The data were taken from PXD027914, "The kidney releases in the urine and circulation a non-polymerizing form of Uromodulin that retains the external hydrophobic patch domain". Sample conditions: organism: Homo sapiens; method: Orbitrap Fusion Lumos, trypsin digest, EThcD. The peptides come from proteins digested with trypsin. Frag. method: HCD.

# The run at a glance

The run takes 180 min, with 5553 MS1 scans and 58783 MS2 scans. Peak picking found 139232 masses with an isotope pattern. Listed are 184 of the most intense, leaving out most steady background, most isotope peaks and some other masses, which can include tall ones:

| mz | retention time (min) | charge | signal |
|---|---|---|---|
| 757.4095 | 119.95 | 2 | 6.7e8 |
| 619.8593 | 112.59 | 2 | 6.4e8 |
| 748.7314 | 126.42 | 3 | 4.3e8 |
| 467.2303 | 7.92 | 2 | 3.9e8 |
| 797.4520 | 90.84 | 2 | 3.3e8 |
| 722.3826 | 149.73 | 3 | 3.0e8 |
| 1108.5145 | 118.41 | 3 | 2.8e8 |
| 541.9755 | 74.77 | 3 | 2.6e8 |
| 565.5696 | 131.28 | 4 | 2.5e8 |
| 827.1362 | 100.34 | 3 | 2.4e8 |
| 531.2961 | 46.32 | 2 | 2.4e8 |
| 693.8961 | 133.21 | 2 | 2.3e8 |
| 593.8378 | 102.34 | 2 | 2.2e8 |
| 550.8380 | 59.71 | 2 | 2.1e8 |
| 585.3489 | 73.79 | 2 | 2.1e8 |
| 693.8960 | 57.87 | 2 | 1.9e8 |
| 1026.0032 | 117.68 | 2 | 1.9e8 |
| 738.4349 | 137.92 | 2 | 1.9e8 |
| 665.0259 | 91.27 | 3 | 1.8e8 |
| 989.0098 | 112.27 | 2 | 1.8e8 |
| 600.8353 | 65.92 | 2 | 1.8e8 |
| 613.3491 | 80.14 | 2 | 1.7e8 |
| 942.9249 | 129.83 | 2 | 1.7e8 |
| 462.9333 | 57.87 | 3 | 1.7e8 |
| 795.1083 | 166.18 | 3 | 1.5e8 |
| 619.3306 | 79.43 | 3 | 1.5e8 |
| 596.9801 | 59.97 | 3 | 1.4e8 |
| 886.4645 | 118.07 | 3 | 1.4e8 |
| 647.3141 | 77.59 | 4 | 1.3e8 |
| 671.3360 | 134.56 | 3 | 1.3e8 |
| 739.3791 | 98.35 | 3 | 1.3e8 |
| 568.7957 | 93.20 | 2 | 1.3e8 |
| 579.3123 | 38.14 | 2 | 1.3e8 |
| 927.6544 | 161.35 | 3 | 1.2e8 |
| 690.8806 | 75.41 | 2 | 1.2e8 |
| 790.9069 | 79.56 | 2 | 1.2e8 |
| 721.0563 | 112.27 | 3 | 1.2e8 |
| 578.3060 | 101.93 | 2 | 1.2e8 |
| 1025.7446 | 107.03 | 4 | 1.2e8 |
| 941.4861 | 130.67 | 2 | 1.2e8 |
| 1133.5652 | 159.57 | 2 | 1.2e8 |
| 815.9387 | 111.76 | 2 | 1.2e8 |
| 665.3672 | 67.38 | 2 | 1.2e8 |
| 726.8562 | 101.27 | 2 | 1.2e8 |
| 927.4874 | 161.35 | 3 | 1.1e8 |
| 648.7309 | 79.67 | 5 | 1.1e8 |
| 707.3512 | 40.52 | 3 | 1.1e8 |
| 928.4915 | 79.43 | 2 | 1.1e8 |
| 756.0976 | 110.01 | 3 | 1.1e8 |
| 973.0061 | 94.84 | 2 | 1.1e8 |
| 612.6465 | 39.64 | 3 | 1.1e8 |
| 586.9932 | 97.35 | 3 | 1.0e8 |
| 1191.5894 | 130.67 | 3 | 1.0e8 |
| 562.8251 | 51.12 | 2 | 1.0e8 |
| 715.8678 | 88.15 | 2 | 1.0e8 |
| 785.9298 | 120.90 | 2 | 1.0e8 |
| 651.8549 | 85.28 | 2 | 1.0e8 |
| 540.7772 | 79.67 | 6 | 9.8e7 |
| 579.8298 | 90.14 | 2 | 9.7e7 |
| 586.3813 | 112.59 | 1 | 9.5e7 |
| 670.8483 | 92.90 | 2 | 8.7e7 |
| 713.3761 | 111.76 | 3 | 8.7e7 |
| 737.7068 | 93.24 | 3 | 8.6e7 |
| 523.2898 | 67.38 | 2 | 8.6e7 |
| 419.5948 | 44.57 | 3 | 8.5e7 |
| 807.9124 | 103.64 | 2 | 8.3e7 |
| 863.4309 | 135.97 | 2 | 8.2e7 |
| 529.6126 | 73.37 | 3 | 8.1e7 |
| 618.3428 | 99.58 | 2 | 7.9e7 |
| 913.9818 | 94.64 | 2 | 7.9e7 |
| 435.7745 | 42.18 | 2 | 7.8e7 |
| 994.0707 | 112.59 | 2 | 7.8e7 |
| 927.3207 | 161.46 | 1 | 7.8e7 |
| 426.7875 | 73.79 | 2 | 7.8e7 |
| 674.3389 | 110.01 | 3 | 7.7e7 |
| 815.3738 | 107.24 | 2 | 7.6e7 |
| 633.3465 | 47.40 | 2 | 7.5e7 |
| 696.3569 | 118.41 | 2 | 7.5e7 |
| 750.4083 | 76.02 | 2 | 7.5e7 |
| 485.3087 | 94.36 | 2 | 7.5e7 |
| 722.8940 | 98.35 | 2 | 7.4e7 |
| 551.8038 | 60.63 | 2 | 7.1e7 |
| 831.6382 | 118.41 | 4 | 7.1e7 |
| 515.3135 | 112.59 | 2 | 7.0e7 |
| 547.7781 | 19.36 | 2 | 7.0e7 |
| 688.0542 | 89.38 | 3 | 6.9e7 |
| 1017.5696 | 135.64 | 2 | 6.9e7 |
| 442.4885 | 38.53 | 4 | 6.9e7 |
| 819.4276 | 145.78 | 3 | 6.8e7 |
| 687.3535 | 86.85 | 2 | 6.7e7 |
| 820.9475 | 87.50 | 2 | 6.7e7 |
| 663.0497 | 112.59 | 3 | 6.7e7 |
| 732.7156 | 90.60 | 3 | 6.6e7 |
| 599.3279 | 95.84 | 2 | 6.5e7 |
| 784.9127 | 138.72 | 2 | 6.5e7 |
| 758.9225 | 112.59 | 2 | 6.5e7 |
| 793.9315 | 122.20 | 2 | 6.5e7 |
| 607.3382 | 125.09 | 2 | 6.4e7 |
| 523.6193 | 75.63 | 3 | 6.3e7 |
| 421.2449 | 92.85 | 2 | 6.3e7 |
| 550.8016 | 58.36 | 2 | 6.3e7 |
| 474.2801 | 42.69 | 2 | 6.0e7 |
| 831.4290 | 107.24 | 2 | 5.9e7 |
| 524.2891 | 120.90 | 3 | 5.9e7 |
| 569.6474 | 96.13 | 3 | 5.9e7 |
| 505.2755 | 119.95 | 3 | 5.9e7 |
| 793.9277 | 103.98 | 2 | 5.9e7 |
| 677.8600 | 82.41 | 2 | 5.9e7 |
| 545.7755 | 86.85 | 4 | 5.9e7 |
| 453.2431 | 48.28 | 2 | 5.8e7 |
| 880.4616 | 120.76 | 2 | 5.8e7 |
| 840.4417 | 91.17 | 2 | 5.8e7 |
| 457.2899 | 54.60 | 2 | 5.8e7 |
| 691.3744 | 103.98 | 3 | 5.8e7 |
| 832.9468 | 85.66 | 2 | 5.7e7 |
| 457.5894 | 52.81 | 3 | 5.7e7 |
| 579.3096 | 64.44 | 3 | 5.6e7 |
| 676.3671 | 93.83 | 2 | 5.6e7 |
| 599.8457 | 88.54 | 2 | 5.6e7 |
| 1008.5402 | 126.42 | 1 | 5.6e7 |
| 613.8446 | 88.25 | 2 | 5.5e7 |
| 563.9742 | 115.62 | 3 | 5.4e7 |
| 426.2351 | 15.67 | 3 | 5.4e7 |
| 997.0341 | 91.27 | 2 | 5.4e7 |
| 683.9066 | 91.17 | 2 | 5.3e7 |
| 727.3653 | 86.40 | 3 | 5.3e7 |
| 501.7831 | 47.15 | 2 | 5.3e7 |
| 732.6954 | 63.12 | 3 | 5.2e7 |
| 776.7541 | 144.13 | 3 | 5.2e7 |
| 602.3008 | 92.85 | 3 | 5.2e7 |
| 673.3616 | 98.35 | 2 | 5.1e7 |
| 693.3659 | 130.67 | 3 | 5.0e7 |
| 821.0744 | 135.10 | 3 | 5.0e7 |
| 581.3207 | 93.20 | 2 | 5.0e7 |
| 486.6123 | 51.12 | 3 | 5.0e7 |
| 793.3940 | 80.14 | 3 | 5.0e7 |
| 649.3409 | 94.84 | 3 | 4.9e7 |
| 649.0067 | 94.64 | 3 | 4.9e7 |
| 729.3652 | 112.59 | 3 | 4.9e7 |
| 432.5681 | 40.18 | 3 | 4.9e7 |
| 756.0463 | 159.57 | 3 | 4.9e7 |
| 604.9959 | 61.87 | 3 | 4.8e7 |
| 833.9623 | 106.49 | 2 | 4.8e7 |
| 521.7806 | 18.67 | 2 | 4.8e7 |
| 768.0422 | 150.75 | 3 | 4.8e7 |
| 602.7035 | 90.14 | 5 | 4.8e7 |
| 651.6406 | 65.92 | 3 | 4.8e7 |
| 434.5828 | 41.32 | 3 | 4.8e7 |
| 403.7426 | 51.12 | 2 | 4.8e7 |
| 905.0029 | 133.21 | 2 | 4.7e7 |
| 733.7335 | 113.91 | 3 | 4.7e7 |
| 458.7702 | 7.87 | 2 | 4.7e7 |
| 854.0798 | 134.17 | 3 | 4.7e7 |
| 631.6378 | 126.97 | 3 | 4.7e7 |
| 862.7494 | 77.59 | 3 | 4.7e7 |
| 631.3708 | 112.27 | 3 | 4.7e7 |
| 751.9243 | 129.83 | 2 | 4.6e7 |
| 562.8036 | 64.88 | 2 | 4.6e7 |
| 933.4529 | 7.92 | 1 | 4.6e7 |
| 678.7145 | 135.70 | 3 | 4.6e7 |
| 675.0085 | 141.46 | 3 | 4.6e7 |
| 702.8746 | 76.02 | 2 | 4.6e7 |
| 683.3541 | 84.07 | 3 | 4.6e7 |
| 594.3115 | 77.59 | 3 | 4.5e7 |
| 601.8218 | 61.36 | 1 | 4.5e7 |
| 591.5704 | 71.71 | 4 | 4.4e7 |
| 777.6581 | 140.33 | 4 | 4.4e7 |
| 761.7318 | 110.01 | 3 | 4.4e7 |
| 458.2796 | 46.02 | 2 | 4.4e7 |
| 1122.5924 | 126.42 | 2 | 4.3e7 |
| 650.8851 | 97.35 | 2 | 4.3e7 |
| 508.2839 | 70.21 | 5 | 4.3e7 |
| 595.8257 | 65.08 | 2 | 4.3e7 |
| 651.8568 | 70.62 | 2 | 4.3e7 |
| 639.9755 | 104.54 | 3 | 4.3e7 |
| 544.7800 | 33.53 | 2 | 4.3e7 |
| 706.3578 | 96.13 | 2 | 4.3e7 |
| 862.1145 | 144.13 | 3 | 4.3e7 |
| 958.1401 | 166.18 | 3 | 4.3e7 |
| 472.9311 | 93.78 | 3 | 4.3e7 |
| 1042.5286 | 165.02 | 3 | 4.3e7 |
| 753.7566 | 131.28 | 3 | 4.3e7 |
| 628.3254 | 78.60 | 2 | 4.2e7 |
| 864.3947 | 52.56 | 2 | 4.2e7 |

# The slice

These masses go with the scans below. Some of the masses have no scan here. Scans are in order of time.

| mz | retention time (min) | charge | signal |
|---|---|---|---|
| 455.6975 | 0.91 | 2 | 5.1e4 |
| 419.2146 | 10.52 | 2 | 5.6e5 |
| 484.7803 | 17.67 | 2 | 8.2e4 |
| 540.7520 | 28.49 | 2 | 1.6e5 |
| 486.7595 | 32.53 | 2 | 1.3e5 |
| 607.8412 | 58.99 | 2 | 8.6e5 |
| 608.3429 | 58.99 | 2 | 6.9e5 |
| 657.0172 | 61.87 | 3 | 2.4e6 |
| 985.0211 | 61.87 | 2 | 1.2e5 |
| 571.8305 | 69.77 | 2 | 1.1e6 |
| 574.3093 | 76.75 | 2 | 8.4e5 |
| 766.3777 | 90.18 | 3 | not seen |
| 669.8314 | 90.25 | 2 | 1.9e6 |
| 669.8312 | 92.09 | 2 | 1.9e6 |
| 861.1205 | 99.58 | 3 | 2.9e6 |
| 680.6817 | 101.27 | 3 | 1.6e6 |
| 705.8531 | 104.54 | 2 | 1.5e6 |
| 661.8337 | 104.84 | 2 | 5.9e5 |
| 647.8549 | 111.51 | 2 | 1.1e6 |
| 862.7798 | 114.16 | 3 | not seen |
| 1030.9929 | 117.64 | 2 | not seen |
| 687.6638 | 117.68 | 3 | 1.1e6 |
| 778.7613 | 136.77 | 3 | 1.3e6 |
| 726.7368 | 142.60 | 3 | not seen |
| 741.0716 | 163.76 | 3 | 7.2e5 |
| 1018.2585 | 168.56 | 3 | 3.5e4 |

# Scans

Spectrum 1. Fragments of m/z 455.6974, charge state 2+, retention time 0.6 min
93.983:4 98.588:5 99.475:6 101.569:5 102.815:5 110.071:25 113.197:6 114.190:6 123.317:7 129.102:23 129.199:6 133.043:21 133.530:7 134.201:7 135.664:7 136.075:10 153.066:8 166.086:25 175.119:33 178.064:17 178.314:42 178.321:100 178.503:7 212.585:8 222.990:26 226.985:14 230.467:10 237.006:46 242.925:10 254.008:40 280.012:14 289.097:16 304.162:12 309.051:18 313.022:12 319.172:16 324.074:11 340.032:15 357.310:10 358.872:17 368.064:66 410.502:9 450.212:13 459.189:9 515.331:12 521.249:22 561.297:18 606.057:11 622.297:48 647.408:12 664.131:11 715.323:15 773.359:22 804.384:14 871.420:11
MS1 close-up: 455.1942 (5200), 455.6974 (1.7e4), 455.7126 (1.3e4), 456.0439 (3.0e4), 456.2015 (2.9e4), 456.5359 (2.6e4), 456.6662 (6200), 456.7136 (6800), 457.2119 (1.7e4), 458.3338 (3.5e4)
First choice: C[+57.0215]QTAMGSR (almost certain)
Identified fragments:
y1+: 175.12
y3+: 319.17
y4+: 450.21
y5+: 521.25
y6+: 622.30
b2+: 289.10
a1+: 133.04

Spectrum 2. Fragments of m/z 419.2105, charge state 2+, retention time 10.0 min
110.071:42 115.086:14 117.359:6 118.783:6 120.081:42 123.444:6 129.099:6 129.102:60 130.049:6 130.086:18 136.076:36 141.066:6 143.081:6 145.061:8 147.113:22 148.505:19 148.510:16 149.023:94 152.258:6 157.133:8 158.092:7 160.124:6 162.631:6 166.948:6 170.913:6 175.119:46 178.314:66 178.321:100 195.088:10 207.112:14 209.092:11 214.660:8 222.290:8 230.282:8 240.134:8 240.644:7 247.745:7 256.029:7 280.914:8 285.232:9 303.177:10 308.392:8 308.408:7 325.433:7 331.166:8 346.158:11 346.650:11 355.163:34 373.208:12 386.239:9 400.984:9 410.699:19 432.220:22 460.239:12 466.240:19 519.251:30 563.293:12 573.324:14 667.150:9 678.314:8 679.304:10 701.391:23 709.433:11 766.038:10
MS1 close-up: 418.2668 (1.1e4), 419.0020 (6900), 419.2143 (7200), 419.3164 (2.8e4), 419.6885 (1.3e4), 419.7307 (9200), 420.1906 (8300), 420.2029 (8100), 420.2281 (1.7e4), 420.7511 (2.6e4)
First choice: not identified

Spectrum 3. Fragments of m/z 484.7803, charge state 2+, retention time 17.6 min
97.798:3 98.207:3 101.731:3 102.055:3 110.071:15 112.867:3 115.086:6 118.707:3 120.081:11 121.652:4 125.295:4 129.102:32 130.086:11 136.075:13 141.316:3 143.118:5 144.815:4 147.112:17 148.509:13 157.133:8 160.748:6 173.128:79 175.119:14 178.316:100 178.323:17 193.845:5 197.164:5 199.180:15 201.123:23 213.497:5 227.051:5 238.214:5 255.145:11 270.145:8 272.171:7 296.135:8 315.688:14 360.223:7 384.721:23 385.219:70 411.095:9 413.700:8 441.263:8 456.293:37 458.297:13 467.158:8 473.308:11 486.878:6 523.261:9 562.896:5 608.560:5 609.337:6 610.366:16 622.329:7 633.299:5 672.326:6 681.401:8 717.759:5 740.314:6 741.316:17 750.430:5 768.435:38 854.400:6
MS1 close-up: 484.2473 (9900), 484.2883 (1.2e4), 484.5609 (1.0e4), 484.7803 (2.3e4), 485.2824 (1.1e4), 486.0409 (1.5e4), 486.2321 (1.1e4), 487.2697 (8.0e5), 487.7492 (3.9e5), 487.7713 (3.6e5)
First choice: SLSAHLNVK (almost certain)
Identified fragments:
y1+: 147.11
y3+: 360.22
y4+: 473.31
y5+: 610.37
y6+: 681.40
y7+: 768.44
y7++: 384.72
y8++: 441.26
b2+: 201.12
b6+: 609.34
y1-H2O+: 129.10
y1-NH3+: 130.09
y7-H2O+: 750.43
b3-H2O+: 270.15
a2+: 173.13
internal SAH: 296.14
immonium H: 110.07

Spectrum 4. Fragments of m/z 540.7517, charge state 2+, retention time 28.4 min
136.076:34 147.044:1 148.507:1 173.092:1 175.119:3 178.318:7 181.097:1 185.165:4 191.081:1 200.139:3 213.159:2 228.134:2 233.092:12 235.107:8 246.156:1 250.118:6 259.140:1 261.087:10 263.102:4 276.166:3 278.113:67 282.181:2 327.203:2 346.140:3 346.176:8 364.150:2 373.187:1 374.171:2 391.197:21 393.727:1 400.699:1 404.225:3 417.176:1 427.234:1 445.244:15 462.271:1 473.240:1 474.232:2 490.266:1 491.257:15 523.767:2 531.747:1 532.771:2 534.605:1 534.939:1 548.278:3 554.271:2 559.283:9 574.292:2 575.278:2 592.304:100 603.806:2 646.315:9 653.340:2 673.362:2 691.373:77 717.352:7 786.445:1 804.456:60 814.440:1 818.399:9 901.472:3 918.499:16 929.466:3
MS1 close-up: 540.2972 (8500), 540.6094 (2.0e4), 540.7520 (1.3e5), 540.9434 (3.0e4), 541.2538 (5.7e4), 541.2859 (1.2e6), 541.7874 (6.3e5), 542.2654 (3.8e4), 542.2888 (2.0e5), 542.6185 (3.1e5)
First choice: DFTASPSEAR (about even); DFTALDADGR (about even)
The evidence is split between these peptides.
Identified fragments (top candidate):
y1+: 175.12
y2+: 246.16
y5+: 559.28
y6+: 646.32
y7+: 717.35
y8+: 818.40
b2+: 263.10
b3+: 364.15
y8-H2O++: 400.70
y9-H2O++: 474.23
b3-H2O+: 346.14
b4-H2O+: 417.18
a2+: 235.11
prec-H2O++: 531.75

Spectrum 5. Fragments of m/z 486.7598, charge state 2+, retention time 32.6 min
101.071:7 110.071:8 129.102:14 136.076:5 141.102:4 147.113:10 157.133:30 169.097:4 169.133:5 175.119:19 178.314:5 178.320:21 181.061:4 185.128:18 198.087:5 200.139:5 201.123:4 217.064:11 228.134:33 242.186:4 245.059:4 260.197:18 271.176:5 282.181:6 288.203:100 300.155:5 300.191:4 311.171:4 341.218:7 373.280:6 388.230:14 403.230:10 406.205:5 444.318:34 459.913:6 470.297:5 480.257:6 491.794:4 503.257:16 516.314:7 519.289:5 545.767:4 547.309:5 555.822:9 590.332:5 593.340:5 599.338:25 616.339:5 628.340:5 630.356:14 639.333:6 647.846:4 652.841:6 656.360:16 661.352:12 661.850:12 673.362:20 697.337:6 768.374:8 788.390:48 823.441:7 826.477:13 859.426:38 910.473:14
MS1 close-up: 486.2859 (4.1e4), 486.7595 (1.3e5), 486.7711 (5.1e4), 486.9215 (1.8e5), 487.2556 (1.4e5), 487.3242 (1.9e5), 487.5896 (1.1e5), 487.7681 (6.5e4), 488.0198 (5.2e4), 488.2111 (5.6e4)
First choice: IADGLDAAAR (almost certain)
Identified fragments:
y1+: 175.12
y4+: 388.23
y5+: 503.26
y6+: 616.34
y7+: 673.36
y8+: 788.39
y9+: 859.43
b2+: 185.13
b3+: 300.16
a2+: 157.13

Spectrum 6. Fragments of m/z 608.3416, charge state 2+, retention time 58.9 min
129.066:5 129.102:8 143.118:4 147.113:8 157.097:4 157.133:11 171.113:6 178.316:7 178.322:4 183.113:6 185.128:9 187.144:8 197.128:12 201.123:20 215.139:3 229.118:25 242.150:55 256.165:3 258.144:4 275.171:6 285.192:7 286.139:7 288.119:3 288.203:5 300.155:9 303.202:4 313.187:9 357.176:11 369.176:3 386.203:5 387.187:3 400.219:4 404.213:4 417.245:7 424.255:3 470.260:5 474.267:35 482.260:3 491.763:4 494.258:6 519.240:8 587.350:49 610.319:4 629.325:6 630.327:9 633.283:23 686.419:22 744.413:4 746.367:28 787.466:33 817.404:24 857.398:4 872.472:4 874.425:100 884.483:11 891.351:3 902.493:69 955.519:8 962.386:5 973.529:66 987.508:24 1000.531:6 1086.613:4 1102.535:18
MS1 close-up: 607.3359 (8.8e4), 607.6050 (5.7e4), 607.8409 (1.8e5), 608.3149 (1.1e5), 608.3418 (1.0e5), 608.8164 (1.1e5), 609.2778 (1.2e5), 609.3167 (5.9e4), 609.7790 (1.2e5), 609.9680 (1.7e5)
First choice: GALADTVIGNGVK selected as M+1 (about even); GALADTVLGNGVK selected as M+1 (about even)
The I/L forms fit the peaks equally well.
Identified fragments (top candidate):
y1+: 147.11
y3+: 303.20
y4+: 417.25
y5+: 474.27
y6+: 587.35
y7+: 686.42
y8+: 787.47
y9+: 902.49
y10+: 973.53
y11+: 1086.61
b2+: 129.07
b3+: 242.15
b4+: 313.19
y1-H2O+: 129.10
y3-H2O+: 285.19
y4-NH3+: 400.22
y9-H2O+: 884.48
y10-H2O+: 955.52
b7-H2O+: 610.32
internal IG-CO: 143.12
internal GV: 157.10
internal AL-CO: 157.13
internal IG: 171.11
internal TV-H2O: 183.11
internal AL: 185.13
internal TV: 201.12
internal ALA: 256.17
internal ADT: 288.12
internal LAD: 300.16
internal ADTV: 387.19

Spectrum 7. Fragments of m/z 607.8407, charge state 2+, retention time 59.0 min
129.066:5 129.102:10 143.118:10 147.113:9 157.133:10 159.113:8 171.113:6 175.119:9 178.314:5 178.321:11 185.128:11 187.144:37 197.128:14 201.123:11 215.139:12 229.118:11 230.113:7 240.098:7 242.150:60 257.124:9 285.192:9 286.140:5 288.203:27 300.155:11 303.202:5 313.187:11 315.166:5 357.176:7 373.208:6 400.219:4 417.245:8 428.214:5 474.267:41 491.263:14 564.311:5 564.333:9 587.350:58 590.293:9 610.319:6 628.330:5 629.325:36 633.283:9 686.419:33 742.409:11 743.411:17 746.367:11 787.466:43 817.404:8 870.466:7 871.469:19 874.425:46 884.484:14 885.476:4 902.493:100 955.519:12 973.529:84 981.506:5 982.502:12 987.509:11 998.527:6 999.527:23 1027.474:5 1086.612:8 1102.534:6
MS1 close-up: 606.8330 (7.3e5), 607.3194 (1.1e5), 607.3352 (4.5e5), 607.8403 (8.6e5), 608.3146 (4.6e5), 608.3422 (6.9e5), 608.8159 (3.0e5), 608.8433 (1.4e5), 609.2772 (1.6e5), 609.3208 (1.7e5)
First choice: GALADTVIGNGVK (almost certain)
Identified fragments:
y1+: 147.11
y3+: 303.20
y4+: 417.25
y5+: 474.27
y6+: 587.35
y7+: 686.42
y8+: 787.47
y9+: 902.49
y10+: 973.53
y11+: 1086.61
b2+: 129.07
b3+: 242.15
b4+: 313.19
b5+: 428.21
b7+: 628.33
y1-H2O+: 129.10
y3-H2O+: 285.19
y4-NH3+: 400.22
y9-H2O+: 884.48
y10-H2O+: 955.52
b7-H2O+: 610.32
internal IG-CO: 143.12
internal AL-CO: 157.13
internal IG: 171.11
internal AL: 185.13
internal TV: 201.12
internal LAD: 300.16
Another precursor seems to contribute: LDIGALNDEQK (2+), giving b2+ 229.12, y5+ 633.28, y6+ 746.37, y7+ 817.40, y8+ 874.43, y9+ 987.51, y10+ 1102.53

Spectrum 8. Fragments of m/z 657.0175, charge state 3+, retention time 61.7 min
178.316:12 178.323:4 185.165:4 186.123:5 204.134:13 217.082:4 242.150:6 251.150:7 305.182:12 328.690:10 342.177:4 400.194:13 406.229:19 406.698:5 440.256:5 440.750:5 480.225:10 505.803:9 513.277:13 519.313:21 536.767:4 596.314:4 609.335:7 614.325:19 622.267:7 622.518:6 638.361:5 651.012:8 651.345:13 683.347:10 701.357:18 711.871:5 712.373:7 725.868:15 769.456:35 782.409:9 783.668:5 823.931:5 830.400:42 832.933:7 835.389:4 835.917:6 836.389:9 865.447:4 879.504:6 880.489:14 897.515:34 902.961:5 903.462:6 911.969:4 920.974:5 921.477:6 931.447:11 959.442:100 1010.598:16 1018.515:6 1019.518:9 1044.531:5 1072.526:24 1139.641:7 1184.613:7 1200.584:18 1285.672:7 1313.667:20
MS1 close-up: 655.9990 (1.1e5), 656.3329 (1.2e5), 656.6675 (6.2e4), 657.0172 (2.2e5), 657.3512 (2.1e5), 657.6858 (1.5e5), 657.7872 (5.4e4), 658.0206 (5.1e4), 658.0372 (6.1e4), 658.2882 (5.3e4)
First choice: RQDLTSEEIQLHLTTGK (almost certain)
Identified fragments:
y2+: 204.13
y3+: 305.18
y4+: 406.23
y5+: 519.31
y6++: 328.69
y7+: 769.46
y8+: 897.52
y9+: 1010.60
y9++: 505.80
y10+: 1139.64
b3+: 400.19
b4+: 513.28
b5+: 614.33
b6+: 701.36
b7+: 830.40
b8+: 959.44
b8++: 480.23
b9+: 1072.53
b9++: 536.77
b10+: 1200.58
b11+: 1313.67
b12++: 725.87
b13++: 782.41
b14++: 832.93
b16++: 911.97
y2-H2O+: 186.12
y6-H2O+: 638.36
y8-H2O+: 879.50
y8-NH3+: 880.49
y8-H2O++: 440.26
y8-NH3++: 440.75
b5-H2O+: 596.31
b6-H2O+: 683.35
b6-H2O++: 342.18
b7-H2O++: 406.70
b14-H2O++: 823.93
b16-H2O++: 902.96
b16-NH3++: 903.46
a8+: 931.45
a9+: 1044.53
a11+: 1285.67
prec-H2O+++: 651.01
prec-NH3+++: 651.35
internal SE: 217.08
internal IQ: 242.15
internal LH: 251.15

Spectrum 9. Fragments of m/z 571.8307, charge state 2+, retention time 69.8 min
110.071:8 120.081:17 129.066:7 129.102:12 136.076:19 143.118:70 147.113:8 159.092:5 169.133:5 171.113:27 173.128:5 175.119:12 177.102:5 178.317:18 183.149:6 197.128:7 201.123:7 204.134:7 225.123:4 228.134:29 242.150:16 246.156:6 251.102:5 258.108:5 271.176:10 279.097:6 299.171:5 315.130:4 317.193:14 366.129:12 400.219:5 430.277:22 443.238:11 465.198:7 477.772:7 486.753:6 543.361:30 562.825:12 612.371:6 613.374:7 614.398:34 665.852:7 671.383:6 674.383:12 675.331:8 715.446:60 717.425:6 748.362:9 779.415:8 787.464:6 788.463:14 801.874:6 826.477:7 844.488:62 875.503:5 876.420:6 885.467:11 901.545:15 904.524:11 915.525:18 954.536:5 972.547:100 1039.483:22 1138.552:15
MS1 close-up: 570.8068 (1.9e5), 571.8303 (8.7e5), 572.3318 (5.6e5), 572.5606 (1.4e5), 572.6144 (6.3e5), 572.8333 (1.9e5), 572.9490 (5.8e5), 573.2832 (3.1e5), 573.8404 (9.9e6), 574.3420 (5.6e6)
First choice: GIGAETALLAAR (almost certain)
Identified fragments:
y1+: 175.12
y2+: 246.16
y3+: 317.19
y4+: 430.28
y5+: 543.36
y6+: 614.40
y7+: 715.45
y8+: 844.49
y9+: 915.53
y10+: 972.55
b2+: 171.11
b3+: 228.13
b4+: 299.17
y10-H2O+: 954.54
y10-H2O++: 477.77
a2+: 143.12
a4+: 271.18
prec-H2O++: 562.83
internal GA: 129.07
internal IGA: 242.15
internal GAE: 258.11

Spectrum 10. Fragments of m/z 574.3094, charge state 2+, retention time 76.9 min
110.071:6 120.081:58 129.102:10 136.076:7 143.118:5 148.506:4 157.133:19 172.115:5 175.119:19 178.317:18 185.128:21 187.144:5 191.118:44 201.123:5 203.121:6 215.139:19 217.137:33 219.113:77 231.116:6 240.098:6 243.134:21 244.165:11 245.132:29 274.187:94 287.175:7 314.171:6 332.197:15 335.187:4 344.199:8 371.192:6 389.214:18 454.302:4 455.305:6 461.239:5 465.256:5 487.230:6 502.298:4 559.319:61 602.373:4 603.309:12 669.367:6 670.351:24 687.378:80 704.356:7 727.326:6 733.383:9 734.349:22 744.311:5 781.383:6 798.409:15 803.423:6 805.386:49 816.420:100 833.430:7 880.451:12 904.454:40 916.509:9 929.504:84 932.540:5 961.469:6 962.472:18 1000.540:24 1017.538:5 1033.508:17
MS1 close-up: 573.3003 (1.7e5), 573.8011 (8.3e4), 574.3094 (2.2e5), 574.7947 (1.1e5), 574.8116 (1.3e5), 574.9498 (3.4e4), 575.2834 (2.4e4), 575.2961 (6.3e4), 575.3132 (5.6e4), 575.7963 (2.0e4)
First choice: FALEQGLDVR (almost certain)
Identified fragments:
y1+: 175.12
y2+: 274.19
y3+: 389.21
y4+: 502.30
y5+: 559.32
y6+: 687.38
y7+: 816.42
y8+: 929.50
y8++: 465.26
y9+: 1000.54
b2+: 219.11
b3+: 332.20
b4+: 461.24
y6-H2O+: 669.37
y6-NH3+: 670.35
y6-H2O++: 335.19
y7-H2O+: 798.41
a2+: 191.12
internal AL-CO: 157.13
internal AL: 185.13
internal LE-CO: 215.14
internal LE: 243.13
internal ALE: 314.17
internal LEQ: 371.19
immonium F: 120.08

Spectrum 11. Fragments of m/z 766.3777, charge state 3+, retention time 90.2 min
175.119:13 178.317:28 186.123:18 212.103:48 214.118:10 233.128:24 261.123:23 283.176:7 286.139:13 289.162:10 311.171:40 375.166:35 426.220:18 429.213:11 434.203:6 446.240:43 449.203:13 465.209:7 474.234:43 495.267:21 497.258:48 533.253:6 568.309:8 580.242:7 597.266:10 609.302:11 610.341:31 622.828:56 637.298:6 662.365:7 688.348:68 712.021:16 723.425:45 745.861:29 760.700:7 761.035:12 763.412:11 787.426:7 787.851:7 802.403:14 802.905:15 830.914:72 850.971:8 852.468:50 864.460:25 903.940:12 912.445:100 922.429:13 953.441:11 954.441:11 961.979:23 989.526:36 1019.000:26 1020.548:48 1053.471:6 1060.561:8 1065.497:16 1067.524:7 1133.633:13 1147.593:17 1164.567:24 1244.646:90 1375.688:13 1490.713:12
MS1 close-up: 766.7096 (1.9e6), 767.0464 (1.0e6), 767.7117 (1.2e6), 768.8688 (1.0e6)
First choice: YPNVYGIDMPSAHELIAHNR (almost certain)
Identified fragments:
y1+: 175.12
y2+: 289.16
y3+: 426.22
y4+: 497.26
y5+: 610.34
y6+: 723.43
y7+: 852.47
y8+: 989.53
y8++: 495.27
y9+: 1060.56
y10+: 1147.59
y11+: 1244.65
y11++: 622.83
y12+: 1375.69
y12++: 688.35
y13+: 1490.71
y13++: 745.86
y14++: 802.40
y15++: 830.91
y16++: 912.45
y17++: 961.98
y18++: 1019.00
y19++: 1067.52
y19+++: 712.02
b2+: 261.12
b3+: 375.17
b4+: 474.23
b5+: 637.30
b8+: 922.43
b9+: 1053.47
b14++: 787.85
y16-NH3++: 903.94
a2+: 233.13
a4+: 446.24
a5+: 609.30
prec-NH3+++: 760.70
internal NV-CO: 186.12
internal PN: 212.10
internal NV: 214.12
internal GID: 286.14
internal PNV: 311.17
internal NVYG: 434.20
internal YGID: 449.20
prec-NH3+++ M+1: 761.04
y14++ M+1: 802.91

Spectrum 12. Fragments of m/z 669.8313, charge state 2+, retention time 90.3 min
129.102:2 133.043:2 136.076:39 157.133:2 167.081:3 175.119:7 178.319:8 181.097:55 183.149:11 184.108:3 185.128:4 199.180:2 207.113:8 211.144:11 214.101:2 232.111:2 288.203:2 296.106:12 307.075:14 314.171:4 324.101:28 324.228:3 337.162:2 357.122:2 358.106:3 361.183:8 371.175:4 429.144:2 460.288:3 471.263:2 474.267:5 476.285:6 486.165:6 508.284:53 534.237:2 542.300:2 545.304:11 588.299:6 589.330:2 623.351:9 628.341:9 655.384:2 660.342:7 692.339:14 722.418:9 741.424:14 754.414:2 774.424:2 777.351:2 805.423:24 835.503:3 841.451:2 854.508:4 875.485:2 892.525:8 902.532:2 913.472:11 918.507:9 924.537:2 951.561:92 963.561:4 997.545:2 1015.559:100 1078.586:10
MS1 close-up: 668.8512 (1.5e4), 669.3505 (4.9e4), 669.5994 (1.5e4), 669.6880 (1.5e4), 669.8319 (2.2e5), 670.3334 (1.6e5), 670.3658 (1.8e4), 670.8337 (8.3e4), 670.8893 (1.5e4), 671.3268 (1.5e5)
First choice: YC[+57.0215]PLLM[+15.9949]AIGER (almost certain)
Identified fragments:
y1+: 175.12
y3+: 361.18
y4+: 474.27
y5+: 545.30
y6+: 692.34
y7+: 805.42
y8+: 918.51
y9+: 1015.56
y9++: 508.28
y10++: 588.30
b2+: 324.10
b4+: 534.24
y6-CH4SO+: 628.34
y7-CH4SO+: 741.42
y8-CH4SO+: 854.51
y9-CH4SO+: 951.56
y9-H2O+: 997.55
y9-CH4SO++: 476.29
a2+: 296.11
internal AI-CO: 157.13
internal PL-CO: 183.15
internal AI: 185.13
internal PL: 211.14
internal PLL: 324.23
internal C[+57.0215]PL: 371.18
internal PLLM[+15.9949]: 471.26
internal PLLM[+15.9949]A: 542.30
internal PLLM[+15.9949]AI: 655.38
immonium C(cam): 133.04
immonium Y: 136.08

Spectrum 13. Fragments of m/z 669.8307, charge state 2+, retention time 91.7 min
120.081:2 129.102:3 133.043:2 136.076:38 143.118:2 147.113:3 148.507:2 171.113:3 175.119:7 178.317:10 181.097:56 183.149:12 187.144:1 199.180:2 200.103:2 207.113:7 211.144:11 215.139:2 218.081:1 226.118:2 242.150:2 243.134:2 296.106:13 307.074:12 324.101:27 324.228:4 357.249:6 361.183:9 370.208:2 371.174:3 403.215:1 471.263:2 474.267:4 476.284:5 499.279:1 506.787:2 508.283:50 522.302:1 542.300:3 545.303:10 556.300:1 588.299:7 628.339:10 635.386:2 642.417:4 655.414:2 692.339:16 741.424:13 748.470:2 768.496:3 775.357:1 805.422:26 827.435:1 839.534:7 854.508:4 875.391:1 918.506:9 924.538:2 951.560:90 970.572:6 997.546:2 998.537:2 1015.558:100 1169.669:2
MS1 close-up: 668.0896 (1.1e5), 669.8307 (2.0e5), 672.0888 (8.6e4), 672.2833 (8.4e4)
Same precursor as scan 12. The peaks in common include that scan's y4+, y5+, y6+, y7+, y8+, y9+, y9++ and y10++.
First choice: YC[+57.0215]PLLM[+15.9949]AIGER (almost certain)
Identified fragments:
y1+: 175.12
y3+: 361.18
y4+: 474.27
y5+: 545.30
y6+: 692.34
y7+: 805.42
y7++: 403.22
y8+: 918.51
y9+: 1015.56
y9++: 508.28
y10++: 588.30
b2+: 324.10
y6-CH4SO+: 628.34
y7-CH4SO+: 741.42
y8-CH4SO+: 854.51
y9-CH4SO+: 951.56
y9-H2O+: 997.55
y9-NH3+: 998.54
y9-CH4SO++: 476.28
y9-H2O++: 499.28
y10-CH4SO++: 556.30
a2+: 296.11
internal IG-CO: 143.12
internal IG: 171.11
internal PL-CO: 183.15
internal PL: 211.14
internal AIG: 242.15
internal PLL: 324.23
internal C[+57.0215]PL: 371.17
internal PLLM[+15.9949]: 471.26
internal PLLM[+15.9949]A: 542.30
immonium C(cam): 133.04
immonium Y: 136.08

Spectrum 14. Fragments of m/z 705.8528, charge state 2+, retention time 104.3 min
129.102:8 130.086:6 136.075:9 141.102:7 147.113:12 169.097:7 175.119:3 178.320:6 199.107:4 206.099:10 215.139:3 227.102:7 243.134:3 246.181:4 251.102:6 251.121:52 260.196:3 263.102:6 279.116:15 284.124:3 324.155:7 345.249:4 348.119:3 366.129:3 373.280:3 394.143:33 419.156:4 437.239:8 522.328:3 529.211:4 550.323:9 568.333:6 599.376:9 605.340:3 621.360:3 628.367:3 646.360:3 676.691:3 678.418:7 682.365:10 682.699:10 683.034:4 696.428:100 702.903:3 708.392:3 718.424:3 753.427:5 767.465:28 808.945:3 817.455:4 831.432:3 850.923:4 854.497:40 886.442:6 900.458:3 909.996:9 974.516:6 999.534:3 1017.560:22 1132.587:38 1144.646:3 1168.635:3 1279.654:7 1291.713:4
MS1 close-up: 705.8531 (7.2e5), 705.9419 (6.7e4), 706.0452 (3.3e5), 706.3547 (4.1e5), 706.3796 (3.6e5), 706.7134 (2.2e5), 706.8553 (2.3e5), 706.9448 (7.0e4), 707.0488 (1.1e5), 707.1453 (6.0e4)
First choice: MFDYSAPPELLK (almost certain)
Identified fragments:
y1+: 147.11
y2+: 260.20
y3+: 373.28
y5+: 599.38
y6+: 696.43
y7+: 767.47
y8+: 854.50
y9+: 1017.56
y10+: 1132.59
y11+: 1279.65
b2+: 279.12
b3+: 394.14
y1-H2O+: 129.10
y1-NH3+: 130.09
y6-H2O+: 678.42
a2+: 251.12
internal AP-CO: 141.10
internal AP: 169.10
internal PE-CO: 199.11
internal EL-CO: 215.14
internal PE: 227.10
internal EL: 243.13
internal YS: 251.10
internal FD: 263.10
internal PPE: 324.16
internal DYS-H2O: 348.12
internal DYS: 366.13
internal PPEL: 437.24
internal PPELL: 550.32
immonium Y: 136.08

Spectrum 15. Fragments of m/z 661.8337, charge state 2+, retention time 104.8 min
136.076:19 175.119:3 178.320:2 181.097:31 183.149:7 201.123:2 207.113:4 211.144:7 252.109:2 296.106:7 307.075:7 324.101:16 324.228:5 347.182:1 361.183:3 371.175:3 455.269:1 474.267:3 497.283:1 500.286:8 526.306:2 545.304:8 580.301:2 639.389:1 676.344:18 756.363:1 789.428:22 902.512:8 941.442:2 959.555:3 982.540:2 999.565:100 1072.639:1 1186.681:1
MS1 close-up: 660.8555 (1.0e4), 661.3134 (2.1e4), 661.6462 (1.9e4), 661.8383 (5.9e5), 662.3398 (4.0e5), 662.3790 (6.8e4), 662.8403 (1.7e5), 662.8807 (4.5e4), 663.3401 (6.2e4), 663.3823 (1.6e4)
Compared with scan 13, this peptide measures about 15.99 Da lighter. Shared peaks include scan 13's b2+, y1+, y3+, y4+ and y5+. Shifted by that mass, divided by the ion's charge: that scan's y6+ to 676.34, y7+ to 789.43, y8+ to 902.51, y9+ to 999.57, y9++ to 500.29.
First choice: YC[+57.0215]PLLMAIGER (almost certain)
Identified fragments:
y1+: 175.12
y3+: 361.18
y4+: 474.27
y5+: 545.30
y6+: 676.34
y7+: 789.43
y8+: 902.51
y9+: 999.57
y9++: 500.29
y10++: 580.30
b2+: 324.10
y9-NH3+: 982.54
a2+: 296.11
internal PL-CO: 183.15
internal PL: 211.14
internal PLL: 324.23
internal C[+57.0215]PL: 371.18
internal PLLM: 455.27
internal PLLMA: 526.31
internal PLLMAI: 639.39
immonium Y: 136.08

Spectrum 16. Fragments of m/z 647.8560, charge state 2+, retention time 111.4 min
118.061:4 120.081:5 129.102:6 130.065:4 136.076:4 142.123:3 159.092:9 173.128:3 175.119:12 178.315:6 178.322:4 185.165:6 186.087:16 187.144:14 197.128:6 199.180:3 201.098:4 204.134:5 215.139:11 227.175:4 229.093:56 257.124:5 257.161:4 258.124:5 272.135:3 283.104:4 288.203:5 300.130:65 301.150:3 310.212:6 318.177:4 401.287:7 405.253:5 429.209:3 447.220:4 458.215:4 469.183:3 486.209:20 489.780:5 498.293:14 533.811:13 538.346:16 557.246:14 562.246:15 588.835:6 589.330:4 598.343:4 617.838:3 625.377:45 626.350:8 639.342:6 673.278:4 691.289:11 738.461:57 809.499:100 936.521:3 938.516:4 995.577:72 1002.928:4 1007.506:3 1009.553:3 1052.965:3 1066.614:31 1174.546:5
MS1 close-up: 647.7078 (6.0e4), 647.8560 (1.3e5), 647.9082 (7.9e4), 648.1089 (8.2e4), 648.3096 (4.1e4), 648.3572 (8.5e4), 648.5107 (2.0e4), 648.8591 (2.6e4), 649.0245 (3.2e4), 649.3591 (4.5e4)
First choice: [+43.0058]-GQAWALSHLLR (highly likely)
Identified fragments:
y1+: 175.12
y2+: 288.20
y3+: 401.29
y4+: 538.35
y5+: 625.38
y6+: 738.46
y7+: 809.50
y7++: 405.25
y8+: 995.58
y8++: 498.29
y9+: 1066.61
y9++: 533.81
b2+: 229.09
b3+: 300.13
b4+: 486.21
b5+: 557.25
b9+: 1007.51
y8-NH3++: 489.78
y10-H2O++: 588.84
y10-NH3++: 589.33
b3-NH3+: 283.10
b4-NH3+: 469.18
a2+: 201.10
a3+: 272.14
a4+: 458.22
prec-NH3++: 639.34
internal LL-CO: 199.18
internal LL: 227.18
internal AW: 258.12
immonium W: 159.09

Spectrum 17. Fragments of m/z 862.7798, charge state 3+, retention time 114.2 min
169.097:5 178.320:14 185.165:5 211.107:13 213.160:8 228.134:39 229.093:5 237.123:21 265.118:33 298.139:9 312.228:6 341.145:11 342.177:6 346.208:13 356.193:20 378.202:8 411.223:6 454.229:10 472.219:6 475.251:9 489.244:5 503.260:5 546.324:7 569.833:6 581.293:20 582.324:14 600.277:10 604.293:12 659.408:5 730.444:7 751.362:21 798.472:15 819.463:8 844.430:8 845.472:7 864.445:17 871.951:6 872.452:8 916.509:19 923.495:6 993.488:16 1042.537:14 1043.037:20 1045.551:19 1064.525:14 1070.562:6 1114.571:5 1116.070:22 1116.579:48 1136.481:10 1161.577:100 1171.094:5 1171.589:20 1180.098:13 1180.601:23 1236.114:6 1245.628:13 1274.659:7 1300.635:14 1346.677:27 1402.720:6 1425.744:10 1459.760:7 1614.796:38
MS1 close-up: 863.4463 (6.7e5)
First choice: VQQFGGNIKPDQLPAELFEEQAK (almost certain)
Identified fragments:
y3+: 346.21
y4+: 475.25
y5+: 604.29
y6+: 751.36
y7+: 864.45
y8+: 993.49
y9+: 1064.53
y10+: 1161.58
y10++: 581.29
y11+: 1274.66
y12+: 1402.72
y14+: 1614.80
y15++: 871.95
y19++: 1042.54
y20++: 1116.07
y21++: 1180.10
b2+: 228.13
b3+: 356.19
b4+: 503.26
b8+: 844.43
b13+: 1425.74
y21-H2O++: 1171.09
y21-NH3++: 1171.59
b2-NH3+: 211.11
b6-NH3+: 600.28
internal PA: 169.10
internal GGN: 229.09
internal PAE: 298.14
internal PDQ: 341.15
internal GGNI: 342.18
internal LPAE: 411.22
internal PDQL: 454.23
y15++ M+1: 872.45
y19++ M+1: 1043.04
y20++ M+1: 1116.58
y21++ M+1: 1180.60

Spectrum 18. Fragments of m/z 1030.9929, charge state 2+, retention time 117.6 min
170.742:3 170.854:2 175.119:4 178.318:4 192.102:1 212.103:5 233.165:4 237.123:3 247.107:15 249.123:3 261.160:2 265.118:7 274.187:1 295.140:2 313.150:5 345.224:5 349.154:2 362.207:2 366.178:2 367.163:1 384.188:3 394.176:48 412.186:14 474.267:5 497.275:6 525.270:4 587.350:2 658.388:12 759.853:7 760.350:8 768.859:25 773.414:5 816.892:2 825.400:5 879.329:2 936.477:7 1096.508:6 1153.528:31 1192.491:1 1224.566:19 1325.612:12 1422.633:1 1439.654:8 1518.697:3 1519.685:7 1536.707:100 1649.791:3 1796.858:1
First choice: YTFLPNTAGC[+57.0215]YDAIEAVR (almost certain)
Identified fragments:
y1+: 175.12
y2+: 274.19
y3+: 345.22
y4+: 474.27
y5+: 587.35
y6+: 658.39
y7+: 773.41
y8+: 936.48
y9+: 1096.51
y10+: 1153.53
y11+: 1224.57
y12+: 1325.61
y13+: 1439.65
y14+: 1536.71
y14++: 768.86
y15+: 1649.79
y15++: 825.40
y16+: 1796.86
b2+: 265.12
b3+: 412.19
b4+: 525.27
y13-NH3+: 1422.63
y14-H2O+: 1518.70
y14-NH3+: 1519.69
y14-H2O++: 759.85
y14-NH3++: 760.35
y15-NH3++: 816.89
b2-H2O+: 247.11
b3-H2O+: 394.18
a2+: 237.12
a3+: 384.19
a4+: 497.28
internal PN: 212.10
internal FL-CO: 233.17
internal TF: 249.12
internal FL: 261.16
internal PNT-H2O: 295.14
internal PNT: 313.15
internal TFL: 362.21

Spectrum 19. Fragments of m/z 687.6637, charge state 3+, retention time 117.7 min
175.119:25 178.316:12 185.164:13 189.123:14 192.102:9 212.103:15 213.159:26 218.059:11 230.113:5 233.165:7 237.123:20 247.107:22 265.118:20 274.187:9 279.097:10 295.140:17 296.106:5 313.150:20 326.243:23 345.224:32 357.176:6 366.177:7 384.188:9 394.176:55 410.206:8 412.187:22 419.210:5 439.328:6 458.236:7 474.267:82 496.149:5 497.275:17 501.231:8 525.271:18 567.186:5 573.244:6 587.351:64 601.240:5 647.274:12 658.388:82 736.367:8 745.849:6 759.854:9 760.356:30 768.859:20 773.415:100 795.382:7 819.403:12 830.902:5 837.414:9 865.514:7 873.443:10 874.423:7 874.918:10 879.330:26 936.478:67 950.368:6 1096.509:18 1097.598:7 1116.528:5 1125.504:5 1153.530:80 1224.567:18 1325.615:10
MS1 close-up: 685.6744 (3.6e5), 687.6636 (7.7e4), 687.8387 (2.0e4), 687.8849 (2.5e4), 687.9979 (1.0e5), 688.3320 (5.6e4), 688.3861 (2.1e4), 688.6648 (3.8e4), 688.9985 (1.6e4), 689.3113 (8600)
Same neutral mass as scan 18, in a different charge state and at about the same time. Shared peaks include scan 18's y6+, y7+, y8+, y9+, y10+, y11+, y12+ and y14++.
First choice: YTFLPNTAGC[+57.0215]YDAIEAVR (almost certain)
Identified fragments:
y1+: 175.12
y2+: 274.19
y3+: 345.22
y4+: 474.27
y5+: 587.35
y6+: 658.39
y7+: 773.42
y8+: 936.48
y9+: 1096.51
y10+: 1153.53
y11+: 1224.57
y12+: 1325.62
y14++: 768.86
b2+: 265.12
b3+: 412.19
b4+: 525.27
b6+: 736.37
b7+: 837.41
b10+: 1125.50
y14-H2O++: 759.85
b2-H2O+: 247.11
b3-H2O+: 394.18
b7-H2O+: 819.40
a2+: 237.12
a3+: 384.19
a4+: 497.28
internal PN: 212.10
internal GC[+57.0215]: 218.06
internal TAG: 230.11
internal YD: 279.10
internal PNT-H2O: 295.14
internal PNT: 313.15
internal GC[+57.0215]YD: 496.15
internal PNTAGC[+57.0215]: 601.24

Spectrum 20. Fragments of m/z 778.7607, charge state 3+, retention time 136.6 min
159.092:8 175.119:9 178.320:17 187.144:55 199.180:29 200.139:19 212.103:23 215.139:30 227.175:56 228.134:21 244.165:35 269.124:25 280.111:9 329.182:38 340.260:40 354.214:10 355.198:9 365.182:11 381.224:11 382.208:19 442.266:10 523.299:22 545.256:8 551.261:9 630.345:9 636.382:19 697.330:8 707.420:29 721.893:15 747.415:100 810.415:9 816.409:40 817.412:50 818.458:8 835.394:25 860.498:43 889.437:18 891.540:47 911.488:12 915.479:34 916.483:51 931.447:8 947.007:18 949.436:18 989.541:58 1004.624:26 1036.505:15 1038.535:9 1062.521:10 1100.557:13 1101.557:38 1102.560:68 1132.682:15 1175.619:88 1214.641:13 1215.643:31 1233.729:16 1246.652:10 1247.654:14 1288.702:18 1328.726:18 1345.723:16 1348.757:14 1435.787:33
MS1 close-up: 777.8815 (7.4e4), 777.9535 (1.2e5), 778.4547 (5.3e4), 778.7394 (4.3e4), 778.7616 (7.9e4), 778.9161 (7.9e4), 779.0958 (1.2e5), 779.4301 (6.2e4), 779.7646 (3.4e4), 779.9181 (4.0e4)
First choice: TLNLADASLSDTQLIAAIAAHPK (almost certain)
Identified fragments:
y2+: 244.17
y3+: 381.22
y5+: 523.30
y6+: 636.38
y7+: 707.42
y7++: 354.21
y9+: 891.54
y10+: 1004.62
y11+: 1132.68
y12+: 1233.73
y13+: 1348.76
y14+: 1435.79
y16++: 818.46
y18++: 911.49
y19++: 947.01
b2+: 215.14
b3+: 329.18
b4+: 442.27
a2+: 187.14
Another precursor seems to contribute: ILLLWVGEGSIEPK (2+), giving b2+ 227.18, b3+ 340.26, y6+ 630.35, y8+ 816.41, y9+ 915.48, y10+ 1101.56, y11+ 1214.64

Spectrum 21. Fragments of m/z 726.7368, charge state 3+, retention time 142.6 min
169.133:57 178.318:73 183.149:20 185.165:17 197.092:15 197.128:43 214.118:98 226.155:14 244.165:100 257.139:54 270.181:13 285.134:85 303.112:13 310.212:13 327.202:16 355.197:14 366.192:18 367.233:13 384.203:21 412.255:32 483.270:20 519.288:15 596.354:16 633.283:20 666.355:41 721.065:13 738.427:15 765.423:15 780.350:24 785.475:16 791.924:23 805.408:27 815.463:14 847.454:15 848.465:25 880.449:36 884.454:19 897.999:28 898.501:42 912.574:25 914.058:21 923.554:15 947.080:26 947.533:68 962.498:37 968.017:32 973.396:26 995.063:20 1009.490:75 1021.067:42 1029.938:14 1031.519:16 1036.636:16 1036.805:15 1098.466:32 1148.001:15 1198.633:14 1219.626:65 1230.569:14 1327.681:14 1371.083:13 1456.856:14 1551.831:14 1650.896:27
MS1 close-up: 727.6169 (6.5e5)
First choice: HFVVLAALEALADRGEIEPK (highly likely)
Identified fragments:
y2+: 244.17
y11+: 1198.63
y12+: 1327.68
y15++: 791.92
y16++: 848.47
y17++: 898.00
y18++: 947.53
y19++: 1021.07
b2+: 285.13
b3+: 384.20
b4+: 483.27
b5+: 596.35
b7+: 738.43
b18++: 968.02
y2-H2O+: 226.16
y3-H2O+: 355.20
b3-H2O+: 366.19
a2+: 257.14
prec-NH3+++: 721.07
y17++ M+1: 898.50

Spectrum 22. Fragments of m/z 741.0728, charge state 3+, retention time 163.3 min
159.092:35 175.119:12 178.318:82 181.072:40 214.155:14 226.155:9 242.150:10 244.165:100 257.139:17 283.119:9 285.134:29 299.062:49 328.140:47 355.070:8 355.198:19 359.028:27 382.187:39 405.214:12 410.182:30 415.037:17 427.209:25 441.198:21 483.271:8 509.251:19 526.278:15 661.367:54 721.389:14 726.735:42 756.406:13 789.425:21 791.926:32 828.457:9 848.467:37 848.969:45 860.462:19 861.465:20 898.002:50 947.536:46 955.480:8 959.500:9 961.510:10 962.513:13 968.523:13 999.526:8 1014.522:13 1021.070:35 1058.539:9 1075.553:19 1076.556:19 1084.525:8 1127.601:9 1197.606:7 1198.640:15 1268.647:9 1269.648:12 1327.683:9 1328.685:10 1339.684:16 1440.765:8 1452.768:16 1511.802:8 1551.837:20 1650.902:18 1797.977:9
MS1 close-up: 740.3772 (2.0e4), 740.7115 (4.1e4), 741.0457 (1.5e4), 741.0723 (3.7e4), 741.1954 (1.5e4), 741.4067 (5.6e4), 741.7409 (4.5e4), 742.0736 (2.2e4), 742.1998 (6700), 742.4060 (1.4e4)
Against scan 21, the neutral mass is about 43.01 Da heavier. The peaks in common include that scan's y2+, y11+, y12+, y15++, y16++, y17++, y18++ and y19++. Shifted by that mass: scan 21's b2+ to 328.14, b3+ to 427.21, b4+ to 526.28.
First choice: [+43.0058]-HFVVLAALEALADRGEIEPK (highly likely)
Identified fragments:
y2+: 244.17
y7+: 828.46
y9+: 1014.52
y10+: 1127.60
y11+: 1198.64
y12+: 1327.68
y13+: 1440.77
y14+: 1511.80
y14++: 756.41
y15++: 791.93
y16++: 848.47
y17++: 898.00
y18++: 947.54
y19++: 1021.07
b1+: 181.07
b2+: 328.14
b3+: 427.21
b4+: 526.28
y2-H2O+: 226.16
y3-H2O+: 355.20
y16++ M+1: 848.97
y12+ M+1: 1328.69

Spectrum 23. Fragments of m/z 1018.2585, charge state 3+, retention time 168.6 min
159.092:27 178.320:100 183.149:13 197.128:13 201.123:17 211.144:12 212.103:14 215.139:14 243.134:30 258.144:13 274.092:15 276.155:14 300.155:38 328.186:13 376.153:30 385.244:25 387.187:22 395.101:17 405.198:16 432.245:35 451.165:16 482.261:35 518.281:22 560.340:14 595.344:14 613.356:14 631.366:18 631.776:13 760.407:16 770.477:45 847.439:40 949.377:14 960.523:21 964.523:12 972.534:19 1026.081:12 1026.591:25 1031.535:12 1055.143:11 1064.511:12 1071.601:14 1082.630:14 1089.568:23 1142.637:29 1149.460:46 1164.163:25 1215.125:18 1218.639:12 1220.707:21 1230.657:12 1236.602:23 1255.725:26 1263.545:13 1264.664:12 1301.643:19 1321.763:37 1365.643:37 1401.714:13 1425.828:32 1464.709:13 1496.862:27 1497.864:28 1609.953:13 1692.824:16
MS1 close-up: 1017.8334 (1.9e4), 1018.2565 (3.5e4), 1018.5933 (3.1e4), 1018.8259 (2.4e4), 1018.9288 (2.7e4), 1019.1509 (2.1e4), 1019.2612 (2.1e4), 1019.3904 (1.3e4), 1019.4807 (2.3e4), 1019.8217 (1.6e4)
First choice: LEGISIIYLAVDGVLAGLLAVSDPIKPTSK (almost certain)
Identified fragments:
y4+: 432.25
y5+: 560.34
y7+: 770.48
y9+: 972.53
y10+: 1071.60
y11+: 1142.64
y12+: 1255.73
y14+: 1425.83
y15+: 1496.86
y16+: 1609.95
y21++: 1026.08
y22++: 1082.63
y23++: 1164.16
y24++: 1220.71
b2+: 243.13
b3+: 300.16
b6+: 613.36
b5-H2O+: 482.26
b6-H2O+: 595.34
a2+: 215.14
internal GIS: 258.14
internal EGIS: 387.19
y21++ M+1: 1026.59
y15+ M+1: 1497.86

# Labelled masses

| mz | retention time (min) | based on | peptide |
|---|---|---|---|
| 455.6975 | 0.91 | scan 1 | C[+57.0215]QTAMGSR |
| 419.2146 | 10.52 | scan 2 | unassigned |
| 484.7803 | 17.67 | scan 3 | SLSAHLNVK |
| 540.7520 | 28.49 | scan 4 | DFTASPSEAR (only a guess) |
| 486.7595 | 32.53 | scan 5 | IADGLDAAAR |
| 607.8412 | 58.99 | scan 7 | GALADTVIGNGVK |
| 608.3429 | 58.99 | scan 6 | GALADTVIGNGVK selected as M+1 (I or L uncertain) |
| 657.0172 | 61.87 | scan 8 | RQDLTSEEIQLHLTTGK |
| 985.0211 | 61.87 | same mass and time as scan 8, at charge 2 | RQDLTSEEIQLHLTTGK |
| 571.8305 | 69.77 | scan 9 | GIGAETALLAAR |
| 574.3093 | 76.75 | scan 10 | FALEQGLDVR |
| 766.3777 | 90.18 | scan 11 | YPNVYGIDMPSAHELIAHNR |
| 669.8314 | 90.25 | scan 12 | YC[+57.0215]PLLM[+15.9949]AIGER |
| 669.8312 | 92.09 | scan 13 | YC[+57.0215]PLLM[+15.9949]AIGER |
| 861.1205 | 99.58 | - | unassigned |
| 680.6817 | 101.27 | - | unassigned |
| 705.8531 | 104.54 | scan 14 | MFDYSAPPELLK |
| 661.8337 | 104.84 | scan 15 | YC[+57.0215]PLLMAIGER |
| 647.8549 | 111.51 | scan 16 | [+43.0058]-GQAWALSHLLR |
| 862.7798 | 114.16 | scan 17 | VQQFGGNIKPDQLPAELFEEQAK |
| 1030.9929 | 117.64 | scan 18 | YTFLPNTAGC[+57.0215]YDAIEAVR |
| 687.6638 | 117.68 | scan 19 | YTFLPNTAGC[+57.0215]YDAIEAVR |
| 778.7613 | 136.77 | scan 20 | TLNLADASLSDTQLIAAIAAHPK |
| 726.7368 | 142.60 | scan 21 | HFVVLAALEALADRGEIEPK |
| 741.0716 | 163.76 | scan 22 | [+43.0058]-HFVVLAALEALADRGEIEPK |
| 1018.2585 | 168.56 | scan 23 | LEGISIIYLAVDGVLAGLLAVSDPIKPTSK |